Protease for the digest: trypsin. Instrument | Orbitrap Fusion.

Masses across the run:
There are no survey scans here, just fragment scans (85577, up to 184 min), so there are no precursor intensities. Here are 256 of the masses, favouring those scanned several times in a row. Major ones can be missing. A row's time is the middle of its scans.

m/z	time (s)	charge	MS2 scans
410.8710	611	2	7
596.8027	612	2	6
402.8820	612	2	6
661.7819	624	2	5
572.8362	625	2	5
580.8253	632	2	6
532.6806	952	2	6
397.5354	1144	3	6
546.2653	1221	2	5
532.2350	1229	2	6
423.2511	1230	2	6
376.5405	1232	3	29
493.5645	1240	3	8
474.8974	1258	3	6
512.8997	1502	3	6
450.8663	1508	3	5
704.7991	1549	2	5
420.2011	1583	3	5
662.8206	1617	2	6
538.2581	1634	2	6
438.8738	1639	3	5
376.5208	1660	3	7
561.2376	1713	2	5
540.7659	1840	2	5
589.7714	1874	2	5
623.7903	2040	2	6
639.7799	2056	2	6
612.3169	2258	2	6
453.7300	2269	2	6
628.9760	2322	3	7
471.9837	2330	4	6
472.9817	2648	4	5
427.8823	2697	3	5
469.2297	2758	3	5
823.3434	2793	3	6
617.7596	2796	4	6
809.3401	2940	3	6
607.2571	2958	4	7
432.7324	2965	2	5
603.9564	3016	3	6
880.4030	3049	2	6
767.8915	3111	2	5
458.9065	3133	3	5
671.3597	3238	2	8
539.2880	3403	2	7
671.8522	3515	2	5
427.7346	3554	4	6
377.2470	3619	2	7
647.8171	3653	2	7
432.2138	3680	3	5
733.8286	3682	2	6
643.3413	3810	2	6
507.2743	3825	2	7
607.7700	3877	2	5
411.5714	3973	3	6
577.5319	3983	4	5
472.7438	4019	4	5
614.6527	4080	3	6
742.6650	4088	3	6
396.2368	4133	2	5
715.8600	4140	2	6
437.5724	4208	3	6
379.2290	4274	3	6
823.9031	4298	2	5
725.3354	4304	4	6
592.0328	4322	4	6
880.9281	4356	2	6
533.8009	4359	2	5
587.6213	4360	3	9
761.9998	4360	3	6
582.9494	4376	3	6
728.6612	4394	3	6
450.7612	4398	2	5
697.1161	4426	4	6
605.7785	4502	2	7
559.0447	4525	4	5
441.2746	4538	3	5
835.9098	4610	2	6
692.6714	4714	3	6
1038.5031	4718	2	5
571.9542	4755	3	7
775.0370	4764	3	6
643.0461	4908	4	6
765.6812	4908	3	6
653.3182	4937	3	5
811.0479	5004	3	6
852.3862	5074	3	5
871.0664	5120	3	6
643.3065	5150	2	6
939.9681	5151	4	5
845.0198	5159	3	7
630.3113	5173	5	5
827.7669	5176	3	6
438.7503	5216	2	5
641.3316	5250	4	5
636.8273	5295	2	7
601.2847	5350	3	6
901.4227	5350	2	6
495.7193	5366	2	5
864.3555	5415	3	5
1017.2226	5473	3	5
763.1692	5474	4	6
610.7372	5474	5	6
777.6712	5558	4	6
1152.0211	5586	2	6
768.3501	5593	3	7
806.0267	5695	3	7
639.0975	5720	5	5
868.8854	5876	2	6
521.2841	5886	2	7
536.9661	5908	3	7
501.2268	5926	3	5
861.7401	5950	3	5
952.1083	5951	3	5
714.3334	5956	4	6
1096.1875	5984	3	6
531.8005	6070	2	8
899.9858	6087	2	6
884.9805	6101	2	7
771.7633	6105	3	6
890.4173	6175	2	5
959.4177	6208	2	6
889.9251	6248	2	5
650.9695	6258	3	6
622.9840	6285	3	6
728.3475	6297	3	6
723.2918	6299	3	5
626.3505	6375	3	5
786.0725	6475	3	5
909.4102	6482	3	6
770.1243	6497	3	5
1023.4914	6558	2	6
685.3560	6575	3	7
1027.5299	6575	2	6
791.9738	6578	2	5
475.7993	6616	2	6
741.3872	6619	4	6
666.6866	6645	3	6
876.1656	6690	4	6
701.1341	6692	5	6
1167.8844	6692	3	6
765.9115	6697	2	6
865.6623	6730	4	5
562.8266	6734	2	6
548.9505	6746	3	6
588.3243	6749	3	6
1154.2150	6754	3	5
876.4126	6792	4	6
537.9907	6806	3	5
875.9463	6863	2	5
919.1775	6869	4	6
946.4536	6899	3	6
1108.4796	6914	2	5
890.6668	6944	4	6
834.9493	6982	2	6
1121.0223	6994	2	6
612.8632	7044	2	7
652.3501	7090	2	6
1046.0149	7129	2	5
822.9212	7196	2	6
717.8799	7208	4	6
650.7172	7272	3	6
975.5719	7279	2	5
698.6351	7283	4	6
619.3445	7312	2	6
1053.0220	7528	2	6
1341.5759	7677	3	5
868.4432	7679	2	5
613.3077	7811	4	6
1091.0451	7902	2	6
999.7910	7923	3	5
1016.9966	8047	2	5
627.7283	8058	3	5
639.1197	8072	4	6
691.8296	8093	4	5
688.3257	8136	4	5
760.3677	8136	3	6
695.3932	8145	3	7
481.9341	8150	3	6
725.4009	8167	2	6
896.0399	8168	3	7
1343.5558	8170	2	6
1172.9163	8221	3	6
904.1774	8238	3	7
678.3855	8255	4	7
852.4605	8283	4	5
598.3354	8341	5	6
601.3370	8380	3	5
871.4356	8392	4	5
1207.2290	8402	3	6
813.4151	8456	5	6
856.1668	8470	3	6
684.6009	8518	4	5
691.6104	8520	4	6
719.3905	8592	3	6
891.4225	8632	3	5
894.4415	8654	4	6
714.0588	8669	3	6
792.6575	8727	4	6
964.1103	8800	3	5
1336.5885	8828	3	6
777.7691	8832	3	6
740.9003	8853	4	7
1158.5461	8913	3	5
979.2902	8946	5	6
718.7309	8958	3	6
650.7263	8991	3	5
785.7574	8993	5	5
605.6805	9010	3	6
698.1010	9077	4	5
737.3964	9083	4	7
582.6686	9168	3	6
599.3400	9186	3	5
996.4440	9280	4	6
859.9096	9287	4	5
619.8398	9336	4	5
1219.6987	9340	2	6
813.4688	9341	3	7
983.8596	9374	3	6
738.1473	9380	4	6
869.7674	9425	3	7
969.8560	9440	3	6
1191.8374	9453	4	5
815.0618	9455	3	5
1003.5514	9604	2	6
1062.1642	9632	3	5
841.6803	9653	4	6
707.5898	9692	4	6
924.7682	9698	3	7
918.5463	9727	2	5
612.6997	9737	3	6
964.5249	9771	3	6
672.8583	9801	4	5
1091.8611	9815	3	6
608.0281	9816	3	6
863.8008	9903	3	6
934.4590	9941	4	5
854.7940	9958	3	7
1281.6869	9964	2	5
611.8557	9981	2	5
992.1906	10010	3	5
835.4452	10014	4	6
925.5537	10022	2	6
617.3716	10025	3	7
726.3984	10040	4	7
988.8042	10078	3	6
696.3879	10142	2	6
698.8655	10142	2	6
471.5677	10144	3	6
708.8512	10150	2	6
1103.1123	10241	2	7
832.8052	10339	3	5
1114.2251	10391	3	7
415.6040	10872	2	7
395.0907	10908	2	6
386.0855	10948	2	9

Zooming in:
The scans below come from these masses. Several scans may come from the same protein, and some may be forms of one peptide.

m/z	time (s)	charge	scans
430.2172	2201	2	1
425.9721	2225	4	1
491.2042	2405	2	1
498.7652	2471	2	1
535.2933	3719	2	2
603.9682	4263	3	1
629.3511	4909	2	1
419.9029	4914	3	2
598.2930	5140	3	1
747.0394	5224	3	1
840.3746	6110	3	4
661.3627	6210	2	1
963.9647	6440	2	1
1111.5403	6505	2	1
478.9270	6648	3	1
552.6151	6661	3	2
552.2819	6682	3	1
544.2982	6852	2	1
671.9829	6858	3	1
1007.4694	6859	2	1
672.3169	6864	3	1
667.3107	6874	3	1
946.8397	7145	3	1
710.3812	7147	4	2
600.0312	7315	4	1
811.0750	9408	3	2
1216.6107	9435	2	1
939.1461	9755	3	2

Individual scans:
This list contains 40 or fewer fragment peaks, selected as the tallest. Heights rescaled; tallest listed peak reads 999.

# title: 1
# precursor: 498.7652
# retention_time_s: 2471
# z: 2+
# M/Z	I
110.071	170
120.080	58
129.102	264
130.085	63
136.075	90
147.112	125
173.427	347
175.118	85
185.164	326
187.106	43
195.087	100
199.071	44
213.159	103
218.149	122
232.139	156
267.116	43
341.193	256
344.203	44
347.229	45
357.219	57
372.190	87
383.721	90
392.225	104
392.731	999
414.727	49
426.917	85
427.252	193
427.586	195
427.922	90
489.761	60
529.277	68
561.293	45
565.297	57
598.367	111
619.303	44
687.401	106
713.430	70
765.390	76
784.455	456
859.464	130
Possible identities:
  HGQLTIDGR | strong
Protein: DUF5050 domain-containing protein (WMQ36_23385, A0ABV1DC03, Enterocloster hominis)
What each peak is:
ion	m/z
imm. H	110.07
y1	175.12
b2	195.09
y2	232.14
precursor-H2O++	489.76
y5	561.29
b7	765.39
y8	859.46

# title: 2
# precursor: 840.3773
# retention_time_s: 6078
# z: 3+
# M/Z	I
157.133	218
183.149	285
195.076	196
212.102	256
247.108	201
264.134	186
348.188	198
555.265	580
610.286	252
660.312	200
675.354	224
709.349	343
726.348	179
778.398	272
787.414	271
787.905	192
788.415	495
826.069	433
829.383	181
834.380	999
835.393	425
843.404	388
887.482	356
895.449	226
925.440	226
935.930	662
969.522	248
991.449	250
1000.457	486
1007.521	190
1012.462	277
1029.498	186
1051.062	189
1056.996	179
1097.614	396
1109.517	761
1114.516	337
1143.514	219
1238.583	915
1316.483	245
Possible identities:
  QYDLEGELQGDKSC[+58.0055]SVVFDNSK | strong
Protein: SDR family oxidoreductase (WMQ36_17300, A0ABV1D8M0, Enterocloster hominis)
What each peak is:
ion	m/z
a2	264.13
y3	348.19
y5	610.29
y6	709.35
precursor-H2O+++	834.38
y8	895.45
y17++	935.93
y18-H2O++	991.45
y18++	1000.46
y19++	1057.00
y20++	1114.52
y10	1143.51

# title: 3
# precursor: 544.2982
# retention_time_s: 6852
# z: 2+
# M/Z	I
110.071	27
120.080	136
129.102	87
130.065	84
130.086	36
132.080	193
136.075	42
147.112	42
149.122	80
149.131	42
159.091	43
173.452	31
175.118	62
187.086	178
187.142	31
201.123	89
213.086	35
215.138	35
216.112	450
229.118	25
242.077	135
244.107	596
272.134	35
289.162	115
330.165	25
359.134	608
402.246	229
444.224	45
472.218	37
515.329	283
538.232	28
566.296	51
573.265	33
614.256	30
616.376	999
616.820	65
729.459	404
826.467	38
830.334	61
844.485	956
Possible identities:
  GWDITLLNR | very strong
Protein: SDR family oxidoreductase (WMQ36_17300, A0ABV1D8M0, Enterocloster hominis)
What each peak is:
ion	m/z
imm. W	159.09
y1	175.12
internal-IT-CO	187.14
internal-DI-CO	201.12
internal-IT	215.14
a2	216.11
internal-DI	229.12
b2	244.11
y2-NH3	272.13
y2	289.16
internal-DIT	330.17
b3	359.13
y3	402.25
a4	444.22
b4	472.22
y4	515.33
b5	573.27
y5	616.38
y6	729.46
y7	844.49

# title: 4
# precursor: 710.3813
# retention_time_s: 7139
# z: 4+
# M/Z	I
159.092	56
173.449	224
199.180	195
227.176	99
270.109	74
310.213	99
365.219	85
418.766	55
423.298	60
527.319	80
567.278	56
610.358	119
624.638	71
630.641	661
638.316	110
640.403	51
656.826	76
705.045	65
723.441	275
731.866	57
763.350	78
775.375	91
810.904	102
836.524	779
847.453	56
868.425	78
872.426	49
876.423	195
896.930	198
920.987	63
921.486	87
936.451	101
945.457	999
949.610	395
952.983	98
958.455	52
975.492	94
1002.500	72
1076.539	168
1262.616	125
Possible identities:
  ILDGKPVIIPGDGTSLWTVTHASDFAK | very strong
Protein: SDR family oxidoreductase (WMQ36_17300, A0ABV1D8M0, Enterocloster hominis)
What each peak is:
ion	m/z
imm. W	159.09
a2	199.18
b2	227.18
internal-PGD	270.11
internal-PVI	310.21
y3	365.22
b8++	418.77
internal-PVII	423.30
b5	527.32
y5	567.28
y18+++	630.64
y6	638.32
b7	723.44
y13++	731.87
y7	775.38
y15++	810.90
b8	836.52
y16++	868.43
y8	876.42
y17++	896.93
y18-H2O++	936.45
y18++	945.46
b9	949.61
y9	975.49
y10	1076.54
y11	1262.62

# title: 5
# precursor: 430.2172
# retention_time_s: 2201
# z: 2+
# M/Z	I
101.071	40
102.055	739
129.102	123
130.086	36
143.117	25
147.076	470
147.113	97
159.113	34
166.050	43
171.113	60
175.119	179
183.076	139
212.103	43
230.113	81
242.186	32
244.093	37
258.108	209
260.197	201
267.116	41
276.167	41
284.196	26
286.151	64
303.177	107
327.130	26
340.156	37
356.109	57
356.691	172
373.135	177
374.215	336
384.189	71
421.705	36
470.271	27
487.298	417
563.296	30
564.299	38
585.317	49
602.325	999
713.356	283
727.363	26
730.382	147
Possible identities:
  EEGGIAAGR | moderate
Protein: Selenium cofactor biosynthesis protein YqeC (yqeC, A0ABV1DDH9, Enterocloster hominis), if the peptide is right
What each peak is:
ion	m/z
a1	102.06
internal-GI-CO	143.12
internal-GI	171.11
y1	175.12
internal-EGG	244.09
y3-NH3	286.15
y3	303.18
y8-H2O++	356.69
b4	373.14
y4	374.22
precursor-NH3++	421.71
y5-NH3	470.27
y5	487.30
y8-NH3	713.36
y8	730.38

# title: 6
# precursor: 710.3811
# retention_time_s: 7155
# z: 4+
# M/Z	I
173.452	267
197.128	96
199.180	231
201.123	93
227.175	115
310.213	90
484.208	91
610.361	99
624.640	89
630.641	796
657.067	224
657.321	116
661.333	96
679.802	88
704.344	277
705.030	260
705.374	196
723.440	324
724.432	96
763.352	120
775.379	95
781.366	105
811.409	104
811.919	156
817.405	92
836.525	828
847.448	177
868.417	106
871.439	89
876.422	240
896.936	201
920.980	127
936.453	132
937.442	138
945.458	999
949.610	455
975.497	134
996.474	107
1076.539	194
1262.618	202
The same precursor as scan 4 and at about the same time. Recurring here: scan 4's y8, y9, y10, y11, y16++, y17++, y18++ and y18+++.
Possible identities:
  ILDGKPVIIPGDGTSLWTVTHASDFAK | strong
Protein: SDR family oxidoreductase (WMQ36_17300, A0ABV1D8M0, Enterocloster hominis)
What each peak is:
ion	m/z
internal-PV	197.13
a2	199.18
y2-NH3	201.12
b2	227.18
internal-PVI	310.21
y18+++	630.64
b7	723.44
y7	775.38
b8	836.53
y16++	868.42
y8	876.42
y17++	896.94
y18-H2O++	936.45
y18++	945.46
b9	949.61
y9	975.50
y10	1076.54
y11	1262.62

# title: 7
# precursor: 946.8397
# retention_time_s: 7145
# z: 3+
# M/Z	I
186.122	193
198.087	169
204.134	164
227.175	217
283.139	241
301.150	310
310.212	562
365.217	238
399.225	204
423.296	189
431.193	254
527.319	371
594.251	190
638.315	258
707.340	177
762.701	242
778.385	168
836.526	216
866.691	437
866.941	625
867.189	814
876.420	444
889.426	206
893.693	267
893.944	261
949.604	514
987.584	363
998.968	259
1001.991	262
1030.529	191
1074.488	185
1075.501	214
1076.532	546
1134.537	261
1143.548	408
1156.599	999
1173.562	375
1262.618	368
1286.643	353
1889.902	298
The same neutral mass as scan 4, at another charge and at about the same time. Recurring here: that scan's b5, b8, b9, y3, y6, y8, y10 and y11.
Possible identities:
  ILDGKPVIIPGDGTSLWTVTHASDFAK | strong
Protein: SDR family oxidoreductase (WMQ36_17300, A0ABV1D8M0, Enterocloster hominis)
What each peak is:
ion	m/z
b2	227.18
internal-DGK	301.15
internal-PVI	310.21
y3	365.22
b4	399.23
internal-PVII	423.30
b5	527.32
y6	638.32
b8	836.53
y8	876.42
b9	949.60
y19++	1001.99
y10	1076.53
y22++	1156.60
y11	1262.62
y18	1889.90

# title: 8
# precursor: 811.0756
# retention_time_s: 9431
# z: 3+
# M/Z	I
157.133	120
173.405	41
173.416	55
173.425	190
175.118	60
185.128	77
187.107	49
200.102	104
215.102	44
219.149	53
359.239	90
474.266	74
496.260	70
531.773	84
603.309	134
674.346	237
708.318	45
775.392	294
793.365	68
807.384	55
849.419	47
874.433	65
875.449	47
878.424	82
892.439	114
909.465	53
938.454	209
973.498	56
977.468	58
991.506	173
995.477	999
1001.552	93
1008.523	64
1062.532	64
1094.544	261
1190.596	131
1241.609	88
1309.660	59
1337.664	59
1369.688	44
Possible identities:
  AIAGTTYDVVAQFVGYTAEDALR | very strong
Protein: SDR family oxidoreductase (WMQ36_17300, A0ABV1D8M0, Enterocloster hominis)
What each peak is:
ion	m/z
a2	157.13
y1	175.12
b2	185.13
internal-DV-CO	187.11
internal-AQ	200.10
internal-DV	215.10
y3	359.24
y4	474.27
y5	603.31
y6	674.35
y7	775.39
b8	793.37
b9-H2O	874.43
b9	892.44
y8	938.45
b10-H2O	973.50
y9-H2O	977.47
b10	991.51
y9	995.48
b11	1062.53
y10	1094.54
b12	1190.60
y11	1241.61
b13	1337.66

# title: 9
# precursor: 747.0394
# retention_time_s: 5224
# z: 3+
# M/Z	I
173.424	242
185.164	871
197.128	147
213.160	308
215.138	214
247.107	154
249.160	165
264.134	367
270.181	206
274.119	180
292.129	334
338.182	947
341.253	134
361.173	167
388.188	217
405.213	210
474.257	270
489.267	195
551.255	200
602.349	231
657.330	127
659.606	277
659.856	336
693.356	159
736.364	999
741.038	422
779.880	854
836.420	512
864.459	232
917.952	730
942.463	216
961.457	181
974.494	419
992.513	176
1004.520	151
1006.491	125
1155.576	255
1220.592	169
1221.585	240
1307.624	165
Possible identities:
  QYIYISSASAYQKPVSDYR | very strong
Protein: SDR family oxidoreductase (WMQ36_17300, A0ABV1D8M0, Enterocloster hominis)
What each peak is:
ion	m/z
internal-PV	197.13
a2	264.13
b2-H2O	274.12
b2	292.13
y2	338.18
b3-NH3	388.19
b3	405.21
b4-NH3	551.26
y11++	657.33
y6	736.36
precursor-H2O+++	741.04
y14++	779.88
y15++	836.42
y7	864.46
y16++	917.95
b17-H2O++	942.46
y17++	974.49
y8	992.51
y9	1155.58

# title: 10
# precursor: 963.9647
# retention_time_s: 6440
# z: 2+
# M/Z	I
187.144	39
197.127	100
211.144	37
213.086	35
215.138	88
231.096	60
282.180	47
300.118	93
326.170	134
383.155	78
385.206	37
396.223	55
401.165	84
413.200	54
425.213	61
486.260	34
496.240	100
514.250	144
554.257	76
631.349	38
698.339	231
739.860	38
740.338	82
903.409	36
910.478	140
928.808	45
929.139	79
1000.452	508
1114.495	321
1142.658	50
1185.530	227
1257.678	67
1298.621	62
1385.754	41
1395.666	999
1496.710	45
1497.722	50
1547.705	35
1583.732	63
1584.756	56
Possible identities:
  ITESTPLANPYWEYSR | very strong
Protein: SDR family oxidoreductase (WMQ36_17300, A0ABV1D8M0, Enterocloster hominis)
What each peak is:
ion	m/z
a2	187.14
b2-H2O	197.13
internal-PL	211.14
internal-TE-H2O	213.09
b2	215.14
internal-TE	231.10
internal-PLA	282.18
b3-H2O	326.17
internal-PLAN	396.22
b4-H2O	413.20
y3	425.21
b5-H2O	514.25
y4	554.26
y11++	698.34
y12-H2O++	739.86
y5	740.34
y6	903.41
y7	1000.45
y8	1114.50
y9	1185.53
y10	1298.62
y11	1395.67
y12	1496.71
y12 13C	1497.72
y13	1583.73

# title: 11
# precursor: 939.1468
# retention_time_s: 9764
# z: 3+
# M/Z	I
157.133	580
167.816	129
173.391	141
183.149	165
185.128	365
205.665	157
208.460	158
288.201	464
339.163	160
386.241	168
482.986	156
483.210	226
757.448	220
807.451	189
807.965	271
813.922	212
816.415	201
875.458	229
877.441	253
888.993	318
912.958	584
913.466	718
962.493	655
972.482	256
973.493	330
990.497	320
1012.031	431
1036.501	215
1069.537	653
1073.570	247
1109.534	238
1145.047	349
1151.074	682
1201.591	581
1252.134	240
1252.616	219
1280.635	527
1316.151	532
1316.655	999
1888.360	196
Possible identities:
  AIAGTTYDVVAQFVGYTAEDALRDIR | strong
Protein: SDR family oxidoreductase (WMQ36_17300, A0ABV1D8M0, Enterocloster hominis)
What each peak is:
ion	m/z
a2	157.13
b2	185.13
y2	288.20
y15++	877.44
y16++	912.96
y16++ 13C	913.47
y17++	962.49
b10-H2O	973.49
y18++	1012.03
y19++	1069.54
y20++	1151.07
y21++	1201.59
y22++	1252.13
y23++	1280.64
y24++	1316.15
y24++ 13C	1316.66

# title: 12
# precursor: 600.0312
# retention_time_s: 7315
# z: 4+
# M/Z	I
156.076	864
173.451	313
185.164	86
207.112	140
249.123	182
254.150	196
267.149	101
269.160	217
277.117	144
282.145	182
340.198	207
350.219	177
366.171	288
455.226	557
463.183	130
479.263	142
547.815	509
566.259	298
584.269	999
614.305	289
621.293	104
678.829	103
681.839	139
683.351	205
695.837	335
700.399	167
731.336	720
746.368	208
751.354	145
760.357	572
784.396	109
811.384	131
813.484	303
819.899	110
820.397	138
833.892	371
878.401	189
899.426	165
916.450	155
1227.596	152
Possible identities:
  IVHEGFTDKEAYEFFEDAIH | very strong
Protein: 3-hydroxy-5-phosphonooxypentane-2,4-dione thiolase (lsrF, A0A3E2VF70, Enterocloster citroniae)
What each peak is:
ion	m/z
y1	156.08
a2	185.16
internal-FT	249.12
y2	269.16
internal-EF	277.12
y3	340.20
b3	350.22
y6++	366.17
y4	455.23
internal-FEDA	463.18
b4	479.26
y5-H2O	566.26
y5	584.27
b11++	614.31
b6	683.35
b12++	695.84
y6	731.34
b13-H2O++	751.35
b13++	760.36
b7	784.40
b14++	833.89
y7	878.40
b8	899.43
b11	1227.60

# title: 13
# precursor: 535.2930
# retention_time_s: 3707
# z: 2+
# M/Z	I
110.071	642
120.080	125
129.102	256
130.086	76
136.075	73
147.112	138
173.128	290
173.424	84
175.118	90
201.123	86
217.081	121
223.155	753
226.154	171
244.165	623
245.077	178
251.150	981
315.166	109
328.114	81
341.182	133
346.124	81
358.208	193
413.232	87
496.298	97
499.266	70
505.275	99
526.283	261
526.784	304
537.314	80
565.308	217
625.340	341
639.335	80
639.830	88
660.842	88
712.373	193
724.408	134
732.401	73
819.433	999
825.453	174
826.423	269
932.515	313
Possible identities:
  HLSNIFNPK | very strong
Protein: 3-hydroxy-5-phosphonooxypentane-2,4-dione thiolase (lsrF, A0A3E2VF70, Enterocloster citroniae)
What each peak is:
ion	m/z
imm. H	110.07
imm. F	120.08
y1-H2O	129.10
y1-NH3	130.09
y1	147.11
internal-LS-CO	173.13
internal-LS	201.12
a2	223.16
y2-H2O	226.15
y2	244.17
b2	251.15
internal-LSN	315.17
y3-NH3	341.18
y3	358.21
y4	505.28
precursor-H2O++	526.28
precursor-NH3++	526.78
a5	537.31
b5	565.31
b6	712.37
y6	732.40
y7	819.43
b7	826.42
y8	932.52

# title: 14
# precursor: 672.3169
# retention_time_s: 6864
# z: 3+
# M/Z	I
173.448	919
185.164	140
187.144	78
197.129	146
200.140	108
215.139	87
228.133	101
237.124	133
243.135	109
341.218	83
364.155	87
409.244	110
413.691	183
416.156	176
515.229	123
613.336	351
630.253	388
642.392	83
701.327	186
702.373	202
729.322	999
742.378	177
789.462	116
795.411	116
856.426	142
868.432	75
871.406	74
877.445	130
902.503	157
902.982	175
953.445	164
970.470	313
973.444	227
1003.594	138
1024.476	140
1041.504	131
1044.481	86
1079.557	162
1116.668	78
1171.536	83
Possible identities:
  DYHVDVPFANNEGFYVK isolated at M+1 | very strong
Protein: a variant or close relative of 3-hydroxy-5-phosphonooxypentane-2,4-dione thiolase (lsrF, A0A3E2VF70, Enterocloster citroniae)
What each peak is:
ion	m/z
internal-VP	197.13
y3	409.24
b7++	413.69
b3	416.16
b4	515.23
y5	613.34
b5	630.25
a6	701.33
b6	729.32
y6	742.38
y7	856.43
y15++	868.43
y8-NH3	953.45
y8	970.47
b8	973.44
y9-NH3	1024.48
y9	1041.50
b9	1044.48
y10-NH3	1171.54

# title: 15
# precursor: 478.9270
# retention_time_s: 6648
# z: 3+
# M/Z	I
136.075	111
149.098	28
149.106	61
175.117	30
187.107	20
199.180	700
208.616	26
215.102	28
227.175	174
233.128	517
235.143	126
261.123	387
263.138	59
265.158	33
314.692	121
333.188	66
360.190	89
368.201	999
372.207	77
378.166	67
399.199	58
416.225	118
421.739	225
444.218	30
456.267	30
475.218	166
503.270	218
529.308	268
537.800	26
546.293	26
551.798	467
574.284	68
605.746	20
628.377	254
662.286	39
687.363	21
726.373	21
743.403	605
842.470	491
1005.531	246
Possible identities:
  (+42.01)-LIPYVDVLM(+15.99)GTR | moderate
Protein: 3-hydroxy-5-phosphonooxypentane-2,4-dione thiolase (lsrF, A0A3E2VF70, Enterocloster citroniae), if the peptide is right
What each peak is:
ion	m/z
imm. Y	136.08
y1	175.12
y3	333.19
internal-YVD	378.17
y4-CH4SO	416.23
internal-PYVD	475.22
b4	529.31
b5	628.38
b6	743.40
b7	842.47

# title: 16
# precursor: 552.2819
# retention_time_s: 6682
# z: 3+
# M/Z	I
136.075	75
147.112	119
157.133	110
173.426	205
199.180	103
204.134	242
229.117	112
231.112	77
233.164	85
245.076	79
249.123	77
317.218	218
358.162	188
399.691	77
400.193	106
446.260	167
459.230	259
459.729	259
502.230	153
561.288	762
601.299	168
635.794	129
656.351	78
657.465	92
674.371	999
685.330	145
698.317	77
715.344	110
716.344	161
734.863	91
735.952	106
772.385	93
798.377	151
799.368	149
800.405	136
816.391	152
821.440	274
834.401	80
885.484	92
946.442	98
Possible identities:
  EFKDVNTFIDEIGK | very strong
Protein: Transcriptional repressor NrdR (nrdR, A0AA41FB11, Enterocloster citroniae)
What each peak is:
ion	m/z
y1	147.11
y2	204.13
internal-ID	229.12
internal-DE	245.08
a2	249.12
y3	317.22
internal-IDE	358.16
y4	446.26
b4-H2O	502.23
y5	561.29
b5-H2O	601.30
y6	674.37
b6-H2O	715.34
b7-H2O	816.39
y7	821.44
b7	834.40

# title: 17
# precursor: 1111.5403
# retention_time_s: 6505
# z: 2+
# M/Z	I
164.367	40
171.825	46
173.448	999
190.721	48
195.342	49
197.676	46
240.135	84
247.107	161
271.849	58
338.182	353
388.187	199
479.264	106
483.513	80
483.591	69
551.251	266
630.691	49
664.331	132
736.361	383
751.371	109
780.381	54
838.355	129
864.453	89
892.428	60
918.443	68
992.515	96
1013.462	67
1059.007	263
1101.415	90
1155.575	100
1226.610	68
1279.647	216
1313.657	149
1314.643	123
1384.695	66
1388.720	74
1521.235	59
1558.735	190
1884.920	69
Relative to scan 9, this peptide measures about 17.03 Da lighter. The peaks in common include scan 9's y2, y6, y7, y8 and y9. Moved by the same mass: that scan's b3 to 388.19.
Possible identities:
  (-17.03)-QYIYISSASAYQKPVSDYR | very strong
Protein: SDR family oxidoreductase (WMQ36_17300, A0ABV1D8M0, Enterocloster hominis)
What each peak is:
ion	m/z
a2	247.11
y2	338.18
b3	388.19
b4	551.25
b5	664.33
y6	736.36
b6	751.37
y7	864.45
y8	992.52
y9	1155.58
y10	1226.61
y11	1313.66
y12	1384.70
y14	1558.74
b17	1884.92

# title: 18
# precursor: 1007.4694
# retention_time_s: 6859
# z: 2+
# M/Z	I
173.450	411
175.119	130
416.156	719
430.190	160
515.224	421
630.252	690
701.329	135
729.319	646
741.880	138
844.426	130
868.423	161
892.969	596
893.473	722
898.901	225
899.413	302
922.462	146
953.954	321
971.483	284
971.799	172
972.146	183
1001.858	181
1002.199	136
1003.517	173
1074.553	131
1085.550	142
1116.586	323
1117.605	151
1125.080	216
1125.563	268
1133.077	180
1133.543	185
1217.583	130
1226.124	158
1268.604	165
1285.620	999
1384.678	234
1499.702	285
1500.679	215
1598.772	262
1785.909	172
Possible identities:
  DYHVDVPFANNEGFYVK | strong
Protein: a variant or close relative of 3-hydroxy-5-phosphonooxypentane-2,4-dione thiolase (lsrF, A0A3E2VF70, Enterocloster citroniae)
What each peak is:
ion	m/z
b3	416.16
b4	515.22
b5	630.25
b6	729.32
y15++	868.42
y11-NH3	1268.60
y11	1285.62
y12	1384.68
y13	1499.70
y14	1598.77

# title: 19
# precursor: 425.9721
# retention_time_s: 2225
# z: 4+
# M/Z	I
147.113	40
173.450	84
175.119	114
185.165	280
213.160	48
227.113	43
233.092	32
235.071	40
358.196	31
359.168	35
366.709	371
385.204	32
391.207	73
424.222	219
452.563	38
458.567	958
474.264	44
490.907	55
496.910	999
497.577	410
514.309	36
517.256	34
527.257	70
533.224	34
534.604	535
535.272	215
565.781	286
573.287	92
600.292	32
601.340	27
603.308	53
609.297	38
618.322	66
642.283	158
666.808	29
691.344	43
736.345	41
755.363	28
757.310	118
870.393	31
Possible identities:
  VIDSRPADDNSSIRR | very strong
Protein: Transcriptional repressor NrdR (nrdR, A0AA41FB11, Enterocloster citroniae)
What each peak is:
ion	m/z
y1	175.12
a2	185.17
b2	213.16
y6-NH3++	358.20
internal-DSR	359.17
y6++	366.71
y7++	424.22
y12+++	458.57
y13+++	496.91
y4-NH3	514.31
y9++	517.26
y14+++	534.60
y10++	565.78
y5-NH3	601.34
y13-NH3++	736.35
b14-NH3++	755.36

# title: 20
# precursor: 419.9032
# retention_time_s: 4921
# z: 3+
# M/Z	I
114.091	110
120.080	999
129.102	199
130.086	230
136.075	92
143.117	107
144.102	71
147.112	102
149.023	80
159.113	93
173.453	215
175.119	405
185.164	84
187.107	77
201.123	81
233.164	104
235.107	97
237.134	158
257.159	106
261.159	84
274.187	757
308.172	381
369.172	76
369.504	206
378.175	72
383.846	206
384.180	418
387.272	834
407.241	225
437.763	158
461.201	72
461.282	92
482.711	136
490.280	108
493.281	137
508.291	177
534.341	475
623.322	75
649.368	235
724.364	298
Possible identities:
  AVHVTTDFLVR | very strong
Protein: SDR family oxidoreductase (WMQ36_17300, A0ABV1D8M0, Enterocloster hominis)
What each peak is:
ion	m/z
imm. F	120.08
a2	143.12
y1	175.12
internal-VT	201.12
internal-FL-CO	233.16
internal-VH	237.13
y2-NH3	257.16
internal-FL	261.16
y2	274.19
b3	308.17
y3	387.27
b4	407.24
b5-H2O	490.28
b5	508.29
y4	534.34
y5	649.37
b7	724.36

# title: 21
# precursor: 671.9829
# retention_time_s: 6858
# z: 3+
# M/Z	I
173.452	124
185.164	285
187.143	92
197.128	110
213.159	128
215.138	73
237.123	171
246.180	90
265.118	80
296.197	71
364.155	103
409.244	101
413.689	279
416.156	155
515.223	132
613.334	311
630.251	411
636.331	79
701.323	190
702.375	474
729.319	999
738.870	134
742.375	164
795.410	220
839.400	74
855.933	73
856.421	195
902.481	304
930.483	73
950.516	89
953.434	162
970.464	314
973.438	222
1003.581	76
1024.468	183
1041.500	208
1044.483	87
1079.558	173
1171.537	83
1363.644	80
The same neutral mass as scan 18, in a different charge state and at about the same time. The peaks in common include scan 18's b3, b4, b5 and b6.
Possible identities:
  DYHVDVPFANNEGFYVK | very strong
Protein: a variant or close relative of 3-hydroxy-5-phosphonooxypentane-2,4-dione thiolase (lsrF, A0A3E2VF70, Enterocloster citroniae)
What each peak is:
ion	m/z
internal-VP	197.13
y2	246.18
y3	409.24
b7++	413.69
b3	416.16
b4	515.22
y5	613.33
b5	630.25
a6	701.32
b6	729.32
y6	742.38
y7-NH3	839.40
y7	856.42
y8-NH3	953.43
y8	970.46
b8	973.44
y9-NH3	1024.47
y9	1041.50
b9	1044.48
y10-NH3	1171.54

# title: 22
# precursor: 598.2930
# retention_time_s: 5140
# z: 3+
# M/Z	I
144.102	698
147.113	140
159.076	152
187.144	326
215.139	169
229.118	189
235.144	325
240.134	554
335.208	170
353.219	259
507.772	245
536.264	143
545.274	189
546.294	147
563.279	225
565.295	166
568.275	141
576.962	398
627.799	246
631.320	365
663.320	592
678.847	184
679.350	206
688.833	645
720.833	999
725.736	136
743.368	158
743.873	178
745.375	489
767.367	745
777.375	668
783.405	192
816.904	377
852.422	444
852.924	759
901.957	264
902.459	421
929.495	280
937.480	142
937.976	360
Possible identities:
  (-17.03)-QKIDAENALM(+15.99)DAYRR | strong
Protein: SDR family oxidoreductase (WMQ36_17300, A0ABV1D8M0, Enterocloster hominis)
What each peak is:
ion	m/z
b2	240.13
b3-H2O	335.21
b3	353.22
y9++	563.28
precursor-CH4SO+++	576.96
y10++	627.80
y11-CH4SO++	631.32
y11++	663.32
y12-CH4SO++	688.83
y12++	720.83
y13-CH4SO++	745.38
y13++	777.38

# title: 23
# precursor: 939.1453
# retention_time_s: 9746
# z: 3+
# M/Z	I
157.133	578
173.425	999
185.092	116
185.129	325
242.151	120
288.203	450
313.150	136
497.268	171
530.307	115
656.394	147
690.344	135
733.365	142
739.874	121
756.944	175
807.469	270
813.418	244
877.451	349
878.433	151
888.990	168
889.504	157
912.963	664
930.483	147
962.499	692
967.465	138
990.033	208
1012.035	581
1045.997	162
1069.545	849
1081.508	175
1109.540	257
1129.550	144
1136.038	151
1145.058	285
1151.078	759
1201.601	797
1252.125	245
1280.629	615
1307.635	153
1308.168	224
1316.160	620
The same precursor as scan 11 and at about the same time. The peaks in common include that scan's y17++, y18++, y19++, y20++, y21++, y22++, y23++ and y24++.
Possible identities:
  AIAGTTYDVVAQFVGYTAEDALRDIR | very strong
Protein: SDR family oxidoreductase (WMQ36_17300, A0ABV1D8M0, Enterocloster hominis)
What each peak is:
ion	m/z
a2	157.13
b2	185.13
internal-IAG	242.15
y2	288.20
b6-H2O	497.27
y12++	690.34
y14++	813.42
y15++	877.45
y16++	912.96
y17++	962.50
y18++	1012.04
y19++	1069.55
y20++	1151.08
y21++	1201.60
y22++	1252.13
y23++	1280.63
y24-NH3++	1307.64
y24++	1316.16

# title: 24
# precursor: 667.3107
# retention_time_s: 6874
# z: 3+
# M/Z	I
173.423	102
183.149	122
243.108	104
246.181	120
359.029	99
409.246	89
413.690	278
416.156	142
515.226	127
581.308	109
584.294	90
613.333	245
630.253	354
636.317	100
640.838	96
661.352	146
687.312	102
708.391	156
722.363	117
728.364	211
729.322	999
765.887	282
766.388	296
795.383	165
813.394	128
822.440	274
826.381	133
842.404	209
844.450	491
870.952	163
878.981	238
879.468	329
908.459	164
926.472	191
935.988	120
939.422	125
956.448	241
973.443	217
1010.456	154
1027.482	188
Possible identities:
  DYHVDVPFANNDGFYVK | very strong
Protein: 3-hydroxy-5-phosphonooxypentane-2,4-dione thiolase (lsrF, A0A3E2VF70, Enterocloster citroniae)
What each peak is:
ion	m/z
y2	246.18
y3	409.25
b7++	413.69
b3	416.16
b4	515.23
y5	613.33
b5	630.25
y6	728.36
b6	729.32
b7	826.38
y7	842.40
y8-NH3	939.42
y8	956.45
b8	973.44
y9-NH3	1010.46
y9	1027.48

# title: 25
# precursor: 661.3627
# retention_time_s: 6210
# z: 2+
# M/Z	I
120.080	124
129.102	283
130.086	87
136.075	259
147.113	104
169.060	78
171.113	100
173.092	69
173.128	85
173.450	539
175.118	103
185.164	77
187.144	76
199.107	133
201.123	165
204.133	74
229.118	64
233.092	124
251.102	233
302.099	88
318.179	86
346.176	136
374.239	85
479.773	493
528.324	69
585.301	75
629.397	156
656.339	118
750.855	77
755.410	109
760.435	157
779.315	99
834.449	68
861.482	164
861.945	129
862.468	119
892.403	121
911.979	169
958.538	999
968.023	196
Possible identities:
  YSIPTMGVVAVGK | very strong
Protein: 3-hydroxy-5-phosphonooxypentane-2,4-dione thiolase (lsrF, A0A3E2VF70, Enterocloster citroniae)
What each peak is:
ion	m/z
y1-H2O	129.10
y1-NH3	130.09
imm. Y	136.08
y1	147.11
internal-VA	171.11
internal-SI-CO	173.13
internal-PT	199.11
internal-SI	201.12
y2	204.13
b2-H2O	233.09
b2	251.10
b3-H2O	346.18
y4	374.24
y10++	479.77
internal-PTMGVV	585.30
y7	629.40
y8	760.44
y9	861.48
y10	958.54

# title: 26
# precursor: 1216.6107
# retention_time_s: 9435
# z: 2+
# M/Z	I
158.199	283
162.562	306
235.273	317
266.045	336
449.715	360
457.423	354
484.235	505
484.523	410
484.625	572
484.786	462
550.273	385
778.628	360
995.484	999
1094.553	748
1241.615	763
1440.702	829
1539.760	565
Possible identities:
  AIAGTTYDVVAQFVGYTAEDALR isolated at M+1 | weak
Protein: SDR family oxidoreductase (WMQ36_17300, A0ABV1D8M0, Enterocloster hominis), if the peptide is right
What each peak is:
ion	m/z
y9	995.48
y10	1094.55
y11	1241.62
y13	1440.70
y14	1539.76

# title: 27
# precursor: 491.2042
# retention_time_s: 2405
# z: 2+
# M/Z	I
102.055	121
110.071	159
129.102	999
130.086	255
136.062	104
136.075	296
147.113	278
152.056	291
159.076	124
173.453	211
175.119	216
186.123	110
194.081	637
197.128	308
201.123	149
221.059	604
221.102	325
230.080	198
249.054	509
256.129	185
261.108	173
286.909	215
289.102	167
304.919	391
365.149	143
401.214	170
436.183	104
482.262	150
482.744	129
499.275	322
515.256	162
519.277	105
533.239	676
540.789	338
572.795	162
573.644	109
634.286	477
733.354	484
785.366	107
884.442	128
Possible identities:
  SC[+58.0055]VTPAC[+58.0055]GK | strong
Protein: 3-hydroxy-5-phosphonooxypentane-2,4-dione thiolase (lsrF, A0A3E2VF70, Enterocloster citroniae)
What each peak is:
ion	m/z
y1-H2O	129.10
y1-NH3	130.09
y1	147.11
y2-H2O	186.12
a2	221.06
b2	249.05
y3	365.15
y4	436.18
y5	533.24
y6	634.29
y7	733.35

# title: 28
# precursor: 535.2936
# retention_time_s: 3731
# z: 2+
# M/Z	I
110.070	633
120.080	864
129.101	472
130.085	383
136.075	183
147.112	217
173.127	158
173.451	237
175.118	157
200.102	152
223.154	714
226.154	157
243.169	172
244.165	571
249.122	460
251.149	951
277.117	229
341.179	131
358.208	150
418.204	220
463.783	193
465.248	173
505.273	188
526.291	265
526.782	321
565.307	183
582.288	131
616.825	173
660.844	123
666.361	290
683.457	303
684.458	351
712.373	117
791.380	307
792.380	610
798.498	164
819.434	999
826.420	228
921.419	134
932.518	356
Same precursor as scan 13 and at about the same time. Recurring here: that scan's b6, b7, y1, y2, y3, y4, y7 and y8.
Possible identities:
  HLSNIFNPK | very strong
Protein: 3-hydroxy-5-phosphonooxypentane-2,4-dione thiolase (lsrF, A0A3E2VF70, Enterocloster citroniae)
What each peak is:
ion	m/z
imm. H	110.07
imm. F	120.08
y1-H2O	129.10
y1-NH3	130.09
y1	147.11
a2	223.15
y2-H2O	226.15
y2	244.17
b2	251.15
y3-NH3	341.18
y3	358.21
y4	505.27
precursor-H2O++	526.29
precursor-NH3++	526.78
b5	565.31
b6	712.37
y7	819.43
b7	826.42
y8	932.52

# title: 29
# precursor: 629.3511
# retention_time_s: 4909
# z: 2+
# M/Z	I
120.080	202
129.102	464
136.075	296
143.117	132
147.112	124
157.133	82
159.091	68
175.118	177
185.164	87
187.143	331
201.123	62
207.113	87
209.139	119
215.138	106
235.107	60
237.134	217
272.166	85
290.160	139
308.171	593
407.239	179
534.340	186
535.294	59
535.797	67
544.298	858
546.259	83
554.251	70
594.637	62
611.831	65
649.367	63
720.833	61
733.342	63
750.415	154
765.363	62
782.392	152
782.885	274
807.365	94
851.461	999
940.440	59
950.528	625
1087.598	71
The same neutral mass as scan 20, at another charge and at about the same time. The peaks in common include that scan's b3, b4, y1, y4 and y5.
Possible identities:
  AVHVTTDFLVR | very strong
Protein: SDR family oxidoreductase (WMQ36_17300, A0ABV1D8M0, Enterocloster hominis)
What each peak is:
ion	m/z
imm. F	120.08
a2	143.12
y1	175.12
internal-VT	201.12
internal-VH-CO	209.14
internal-VH	237.13
b3-H2O	290.16
b3	308.17
b4	407.24
y4	534.34
y9-H2O++	535.29
y9-H2O++ 13C	535.80
y9++	544.30
y5	649.37
y6	750.42
y7	851.46
y8	950.53
y9	1087.60

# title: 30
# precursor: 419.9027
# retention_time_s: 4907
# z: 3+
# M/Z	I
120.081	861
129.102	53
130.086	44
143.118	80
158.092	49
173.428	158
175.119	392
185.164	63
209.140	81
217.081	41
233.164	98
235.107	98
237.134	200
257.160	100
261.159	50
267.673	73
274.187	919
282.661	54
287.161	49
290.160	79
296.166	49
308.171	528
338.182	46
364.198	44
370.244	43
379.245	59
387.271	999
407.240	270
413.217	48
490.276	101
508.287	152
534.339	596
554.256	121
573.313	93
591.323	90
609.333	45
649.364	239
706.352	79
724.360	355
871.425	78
The same neutral mass as scan 29, at another charge and at about the same time. The peaks in common include that scan's b3, b4, y1, y4 and y5.
Possible identities:
  AVHVTTDFLVR | very strong
Protein: SDR family oxidoreductase (WMQ36_17300, A0ABV1D8M0, Enterocloster hominis)
What each peak is:
ion	m/z
imm. F	120.08
a2	143.12
y1-NH3	158.09
y1	175.12
internal-VH-CO	209.14
internal-TD	217.08
internal-FL-CO	233.16
internal-VH	237.13
y2-NH3	257.16
internal-FL	261.16
y4++	267.67
y2	274.19
b3-H2O	290.16
b6-H2O++	296.17
b3	308.17
internal-HVT	338.18
y3-NH3	370.24
a4	379.25
y3	387.27
b4	407.24
b5-H2O	490.28
b5	508.29
y4	534.34
b6-H2O	591.32
b6	609.33
y5	649.36
b7-H2O	706.35
b7	724.36
b8	871.43

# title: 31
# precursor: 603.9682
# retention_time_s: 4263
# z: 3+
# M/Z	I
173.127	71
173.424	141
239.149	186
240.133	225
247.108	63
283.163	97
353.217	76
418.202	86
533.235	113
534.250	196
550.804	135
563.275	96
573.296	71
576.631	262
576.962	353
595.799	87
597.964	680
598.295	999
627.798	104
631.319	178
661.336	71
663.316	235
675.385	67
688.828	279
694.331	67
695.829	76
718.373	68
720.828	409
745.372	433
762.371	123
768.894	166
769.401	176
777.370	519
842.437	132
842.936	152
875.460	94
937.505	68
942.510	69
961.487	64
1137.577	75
Against scan 22, the neutral mass is about 17.03 Da heavier. The peaks in common include that scan's y9++, y10++, y11++, y12++ and y13++.
Possible identities:
  QKIDAENALM(+15.99)DAYRR | strong
Protein: SDR family oxidoreductase (WMQ36_17300, A0ABV1D8M0, Enterocloster hominis)
What each peak is:
ion	m/z
b2-H2O	239.15
b2-NH3	240.13
y4++	283.16
b3-NH3	353.22
y9++	563.28
y10-CH4SO++	595.80
precursor-H2O+++	597.96
precursor-NH3+++	598.30
y10++	627.80
y11-CH4SO++	631.32
y11++	663.32
y12-CH4SO++	688.83
y12++	720.83
y13-CH4SO++	745.37
y13++	777.37
Likely interfering peptide: KFTAQVYVLTKDEGGR (3+, m/z 604.66): y4 418.20, b6 675.39, y7 762.37, y8 875.46, b8 937.51

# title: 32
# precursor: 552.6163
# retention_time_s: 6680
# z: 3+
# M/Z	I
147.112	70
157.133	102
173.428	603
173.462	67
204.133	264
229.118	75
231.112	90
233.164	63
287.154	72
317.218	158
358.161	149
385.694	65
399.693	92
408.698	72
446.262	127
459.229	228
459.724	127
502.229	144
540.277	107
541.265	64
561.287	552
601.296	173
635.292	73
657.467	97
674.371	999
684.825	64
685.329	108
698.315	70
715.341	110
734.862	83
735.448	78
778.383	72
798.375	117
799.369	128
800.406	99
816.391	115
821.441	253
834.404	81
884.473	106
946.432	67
Possible identities:
  EFKDVNTFIDEIGK isolated at M+1 | very strong
Protein: Transcriptional repressor NrdR (nrdR, A0AA41FB11, Enterocloster citroniae)
What each peak is:
ion	m/z
y1	147.11
y2	204.13
internal-ID	229.12
y3	317.22
internal-IDE	358.16
b7-H2O++	408.70
y4	446.26
b4-H2O	502.23
y5	561.29
b5-H2O	601.30
y6	674.37
b6-H2O	715.34
b7-H2O	816.39
y7	821.44
b7	834.40

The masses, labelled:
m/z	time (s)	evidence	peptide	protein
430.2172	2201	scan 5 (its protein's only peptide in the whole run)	EEGGIAAGR (uncertain)	yqeC, if the peptide is right (rests on one peptide)
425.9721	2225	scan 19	VIDSRPADDNSSIRR	nrdR
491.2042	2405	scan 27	SC[+58.0055]VTPAC[+58.0055]GK	lsrF
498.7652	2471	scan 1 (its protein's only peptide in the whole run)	HGQLTIDGR	DUF5050 domain-containing protein (A0ABV1DC03) (rests on one peptide)
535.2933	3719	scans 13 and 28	HLSNIFNPK	lsrF
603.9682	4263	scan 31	QKIDAENALM(+15.99)DAYRR	SDR family oxidoreductase (A0ABV1D8M0)
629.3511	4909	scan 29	AVHVTTDFLVR	SDR family oxidoreductase (A0ABV1D8M0)
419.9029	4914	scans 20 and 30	AVHVTTDFLVR	SDR family oxidoreductase (A0ABV1D8M0)
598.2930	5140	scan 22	(-17.03)-QKIDAENALM(+15.99)DAYRR	SDR family oxidoreductase (A0ABV1D8M0)
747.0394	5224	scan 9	QYIYISSASAYQKPVSDYR	SDR family oxidoreductase (A0ABV1D8M0)
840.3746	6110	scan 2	QYDLEGELQGDKSC[+58.0055]SVVFDNSK	SDR family oxidoreductase (A0ABV1D8M0)
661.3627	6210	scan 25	YSIPTMGVVAVGK	lsrF
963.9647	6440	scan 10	ITESTPLANPYWEYSR	SDR family oxidoreductase (A0ABV1D8M0)
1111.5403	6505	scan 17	(-17.03)-QYIYISSASAYQKPVSDYR	SDR family oxidoreductase (A0ABV1D8M0)
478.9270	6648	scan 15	(+42.01)-LIPYVDVLM(+15.99)GTR (uncertain)	lsrF, if the peptide is right
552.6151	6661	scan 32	EFKDVNTFIDEIGK isolated at M+1	nrdR
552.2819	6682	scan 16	EFKDVNTFIDEIGK	nrdR
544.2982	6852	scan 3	GWDITLLNR	SDR family oxidoreductase (A0ABV1D8M0)
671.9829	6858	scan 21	DYHVDVPFANNEGFYVK	a variant or close relative of lsrF
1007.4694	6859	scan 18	DYHVDVPFANNEGFYVK	a variant or close relative of lsrF
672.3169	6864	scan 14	DYHVDVPFANNEGFYVK isolated at M+1	a variant or close relative of lsrF
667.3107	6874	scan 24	DYHVDVPFANNDGFYVK	lsrF
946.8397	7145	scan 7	ILDGKPVIIPGDGTSLWTVTHASDFAK	SDR family oxidoreductase (A0ABV1D8M0)
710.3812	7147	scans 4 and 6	ILDGKPVIIPGDGTSLWTVTHASDFAK	SDR family oxidoreductase (A0ABV1D8M0)
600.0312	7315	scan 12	IVHEGFTDKEAYEFFEDAIH	lsrF
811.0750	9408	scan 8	AIAGTTYDVVAQFVGYTAEDALR	SDR family oxidoreductase (A0ABV1D8M0)
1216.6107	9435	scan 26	AIAGTTYDVVAQFVGYTAEDALR isolated at M+1 (uncertain)	SDR family oxidoreductase (A0ABV1D8M0), if the peptide is right
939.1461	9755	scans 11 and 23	AIAGTTYDVVAQFVGYTAEDALRDIR	SDR family oxidoreductase (A0ABV1D8M0)

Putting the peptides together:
- Scans 2, 3, 4, 6, 7, 8, 9, 10, 11, 17, 20, 22, 23, 29, 30 and 31: 9 peptides of SDR family oxidoreductase (WMQ36_17300, A0ABV1D8M0, Enterocloster hominis). These scans cover residues 24-32, 57-82, 90-139, 175-201, 244-254 and 258-279 of its 339 residues. Scan 26 may belong here too.
- Scans 12, 13, 14, 18, 21, 24, 25, 27 and 28: 6 peptides of 3-hydroxy-5-phosphonooxypentane-2,4-dione thiolase (lsrF, A0A3E2VF70, Enterocloster citroniae) or of its close relatives. Scan 15 may belong here too.
- Scans 16, 19 and 32: 2 peptides of Transcriptional repressor NrdR (nrdR, A0AA41FB11, Enterocloster citroniae). These scans cover residues 13-27 and 133-146 of its 150 residues.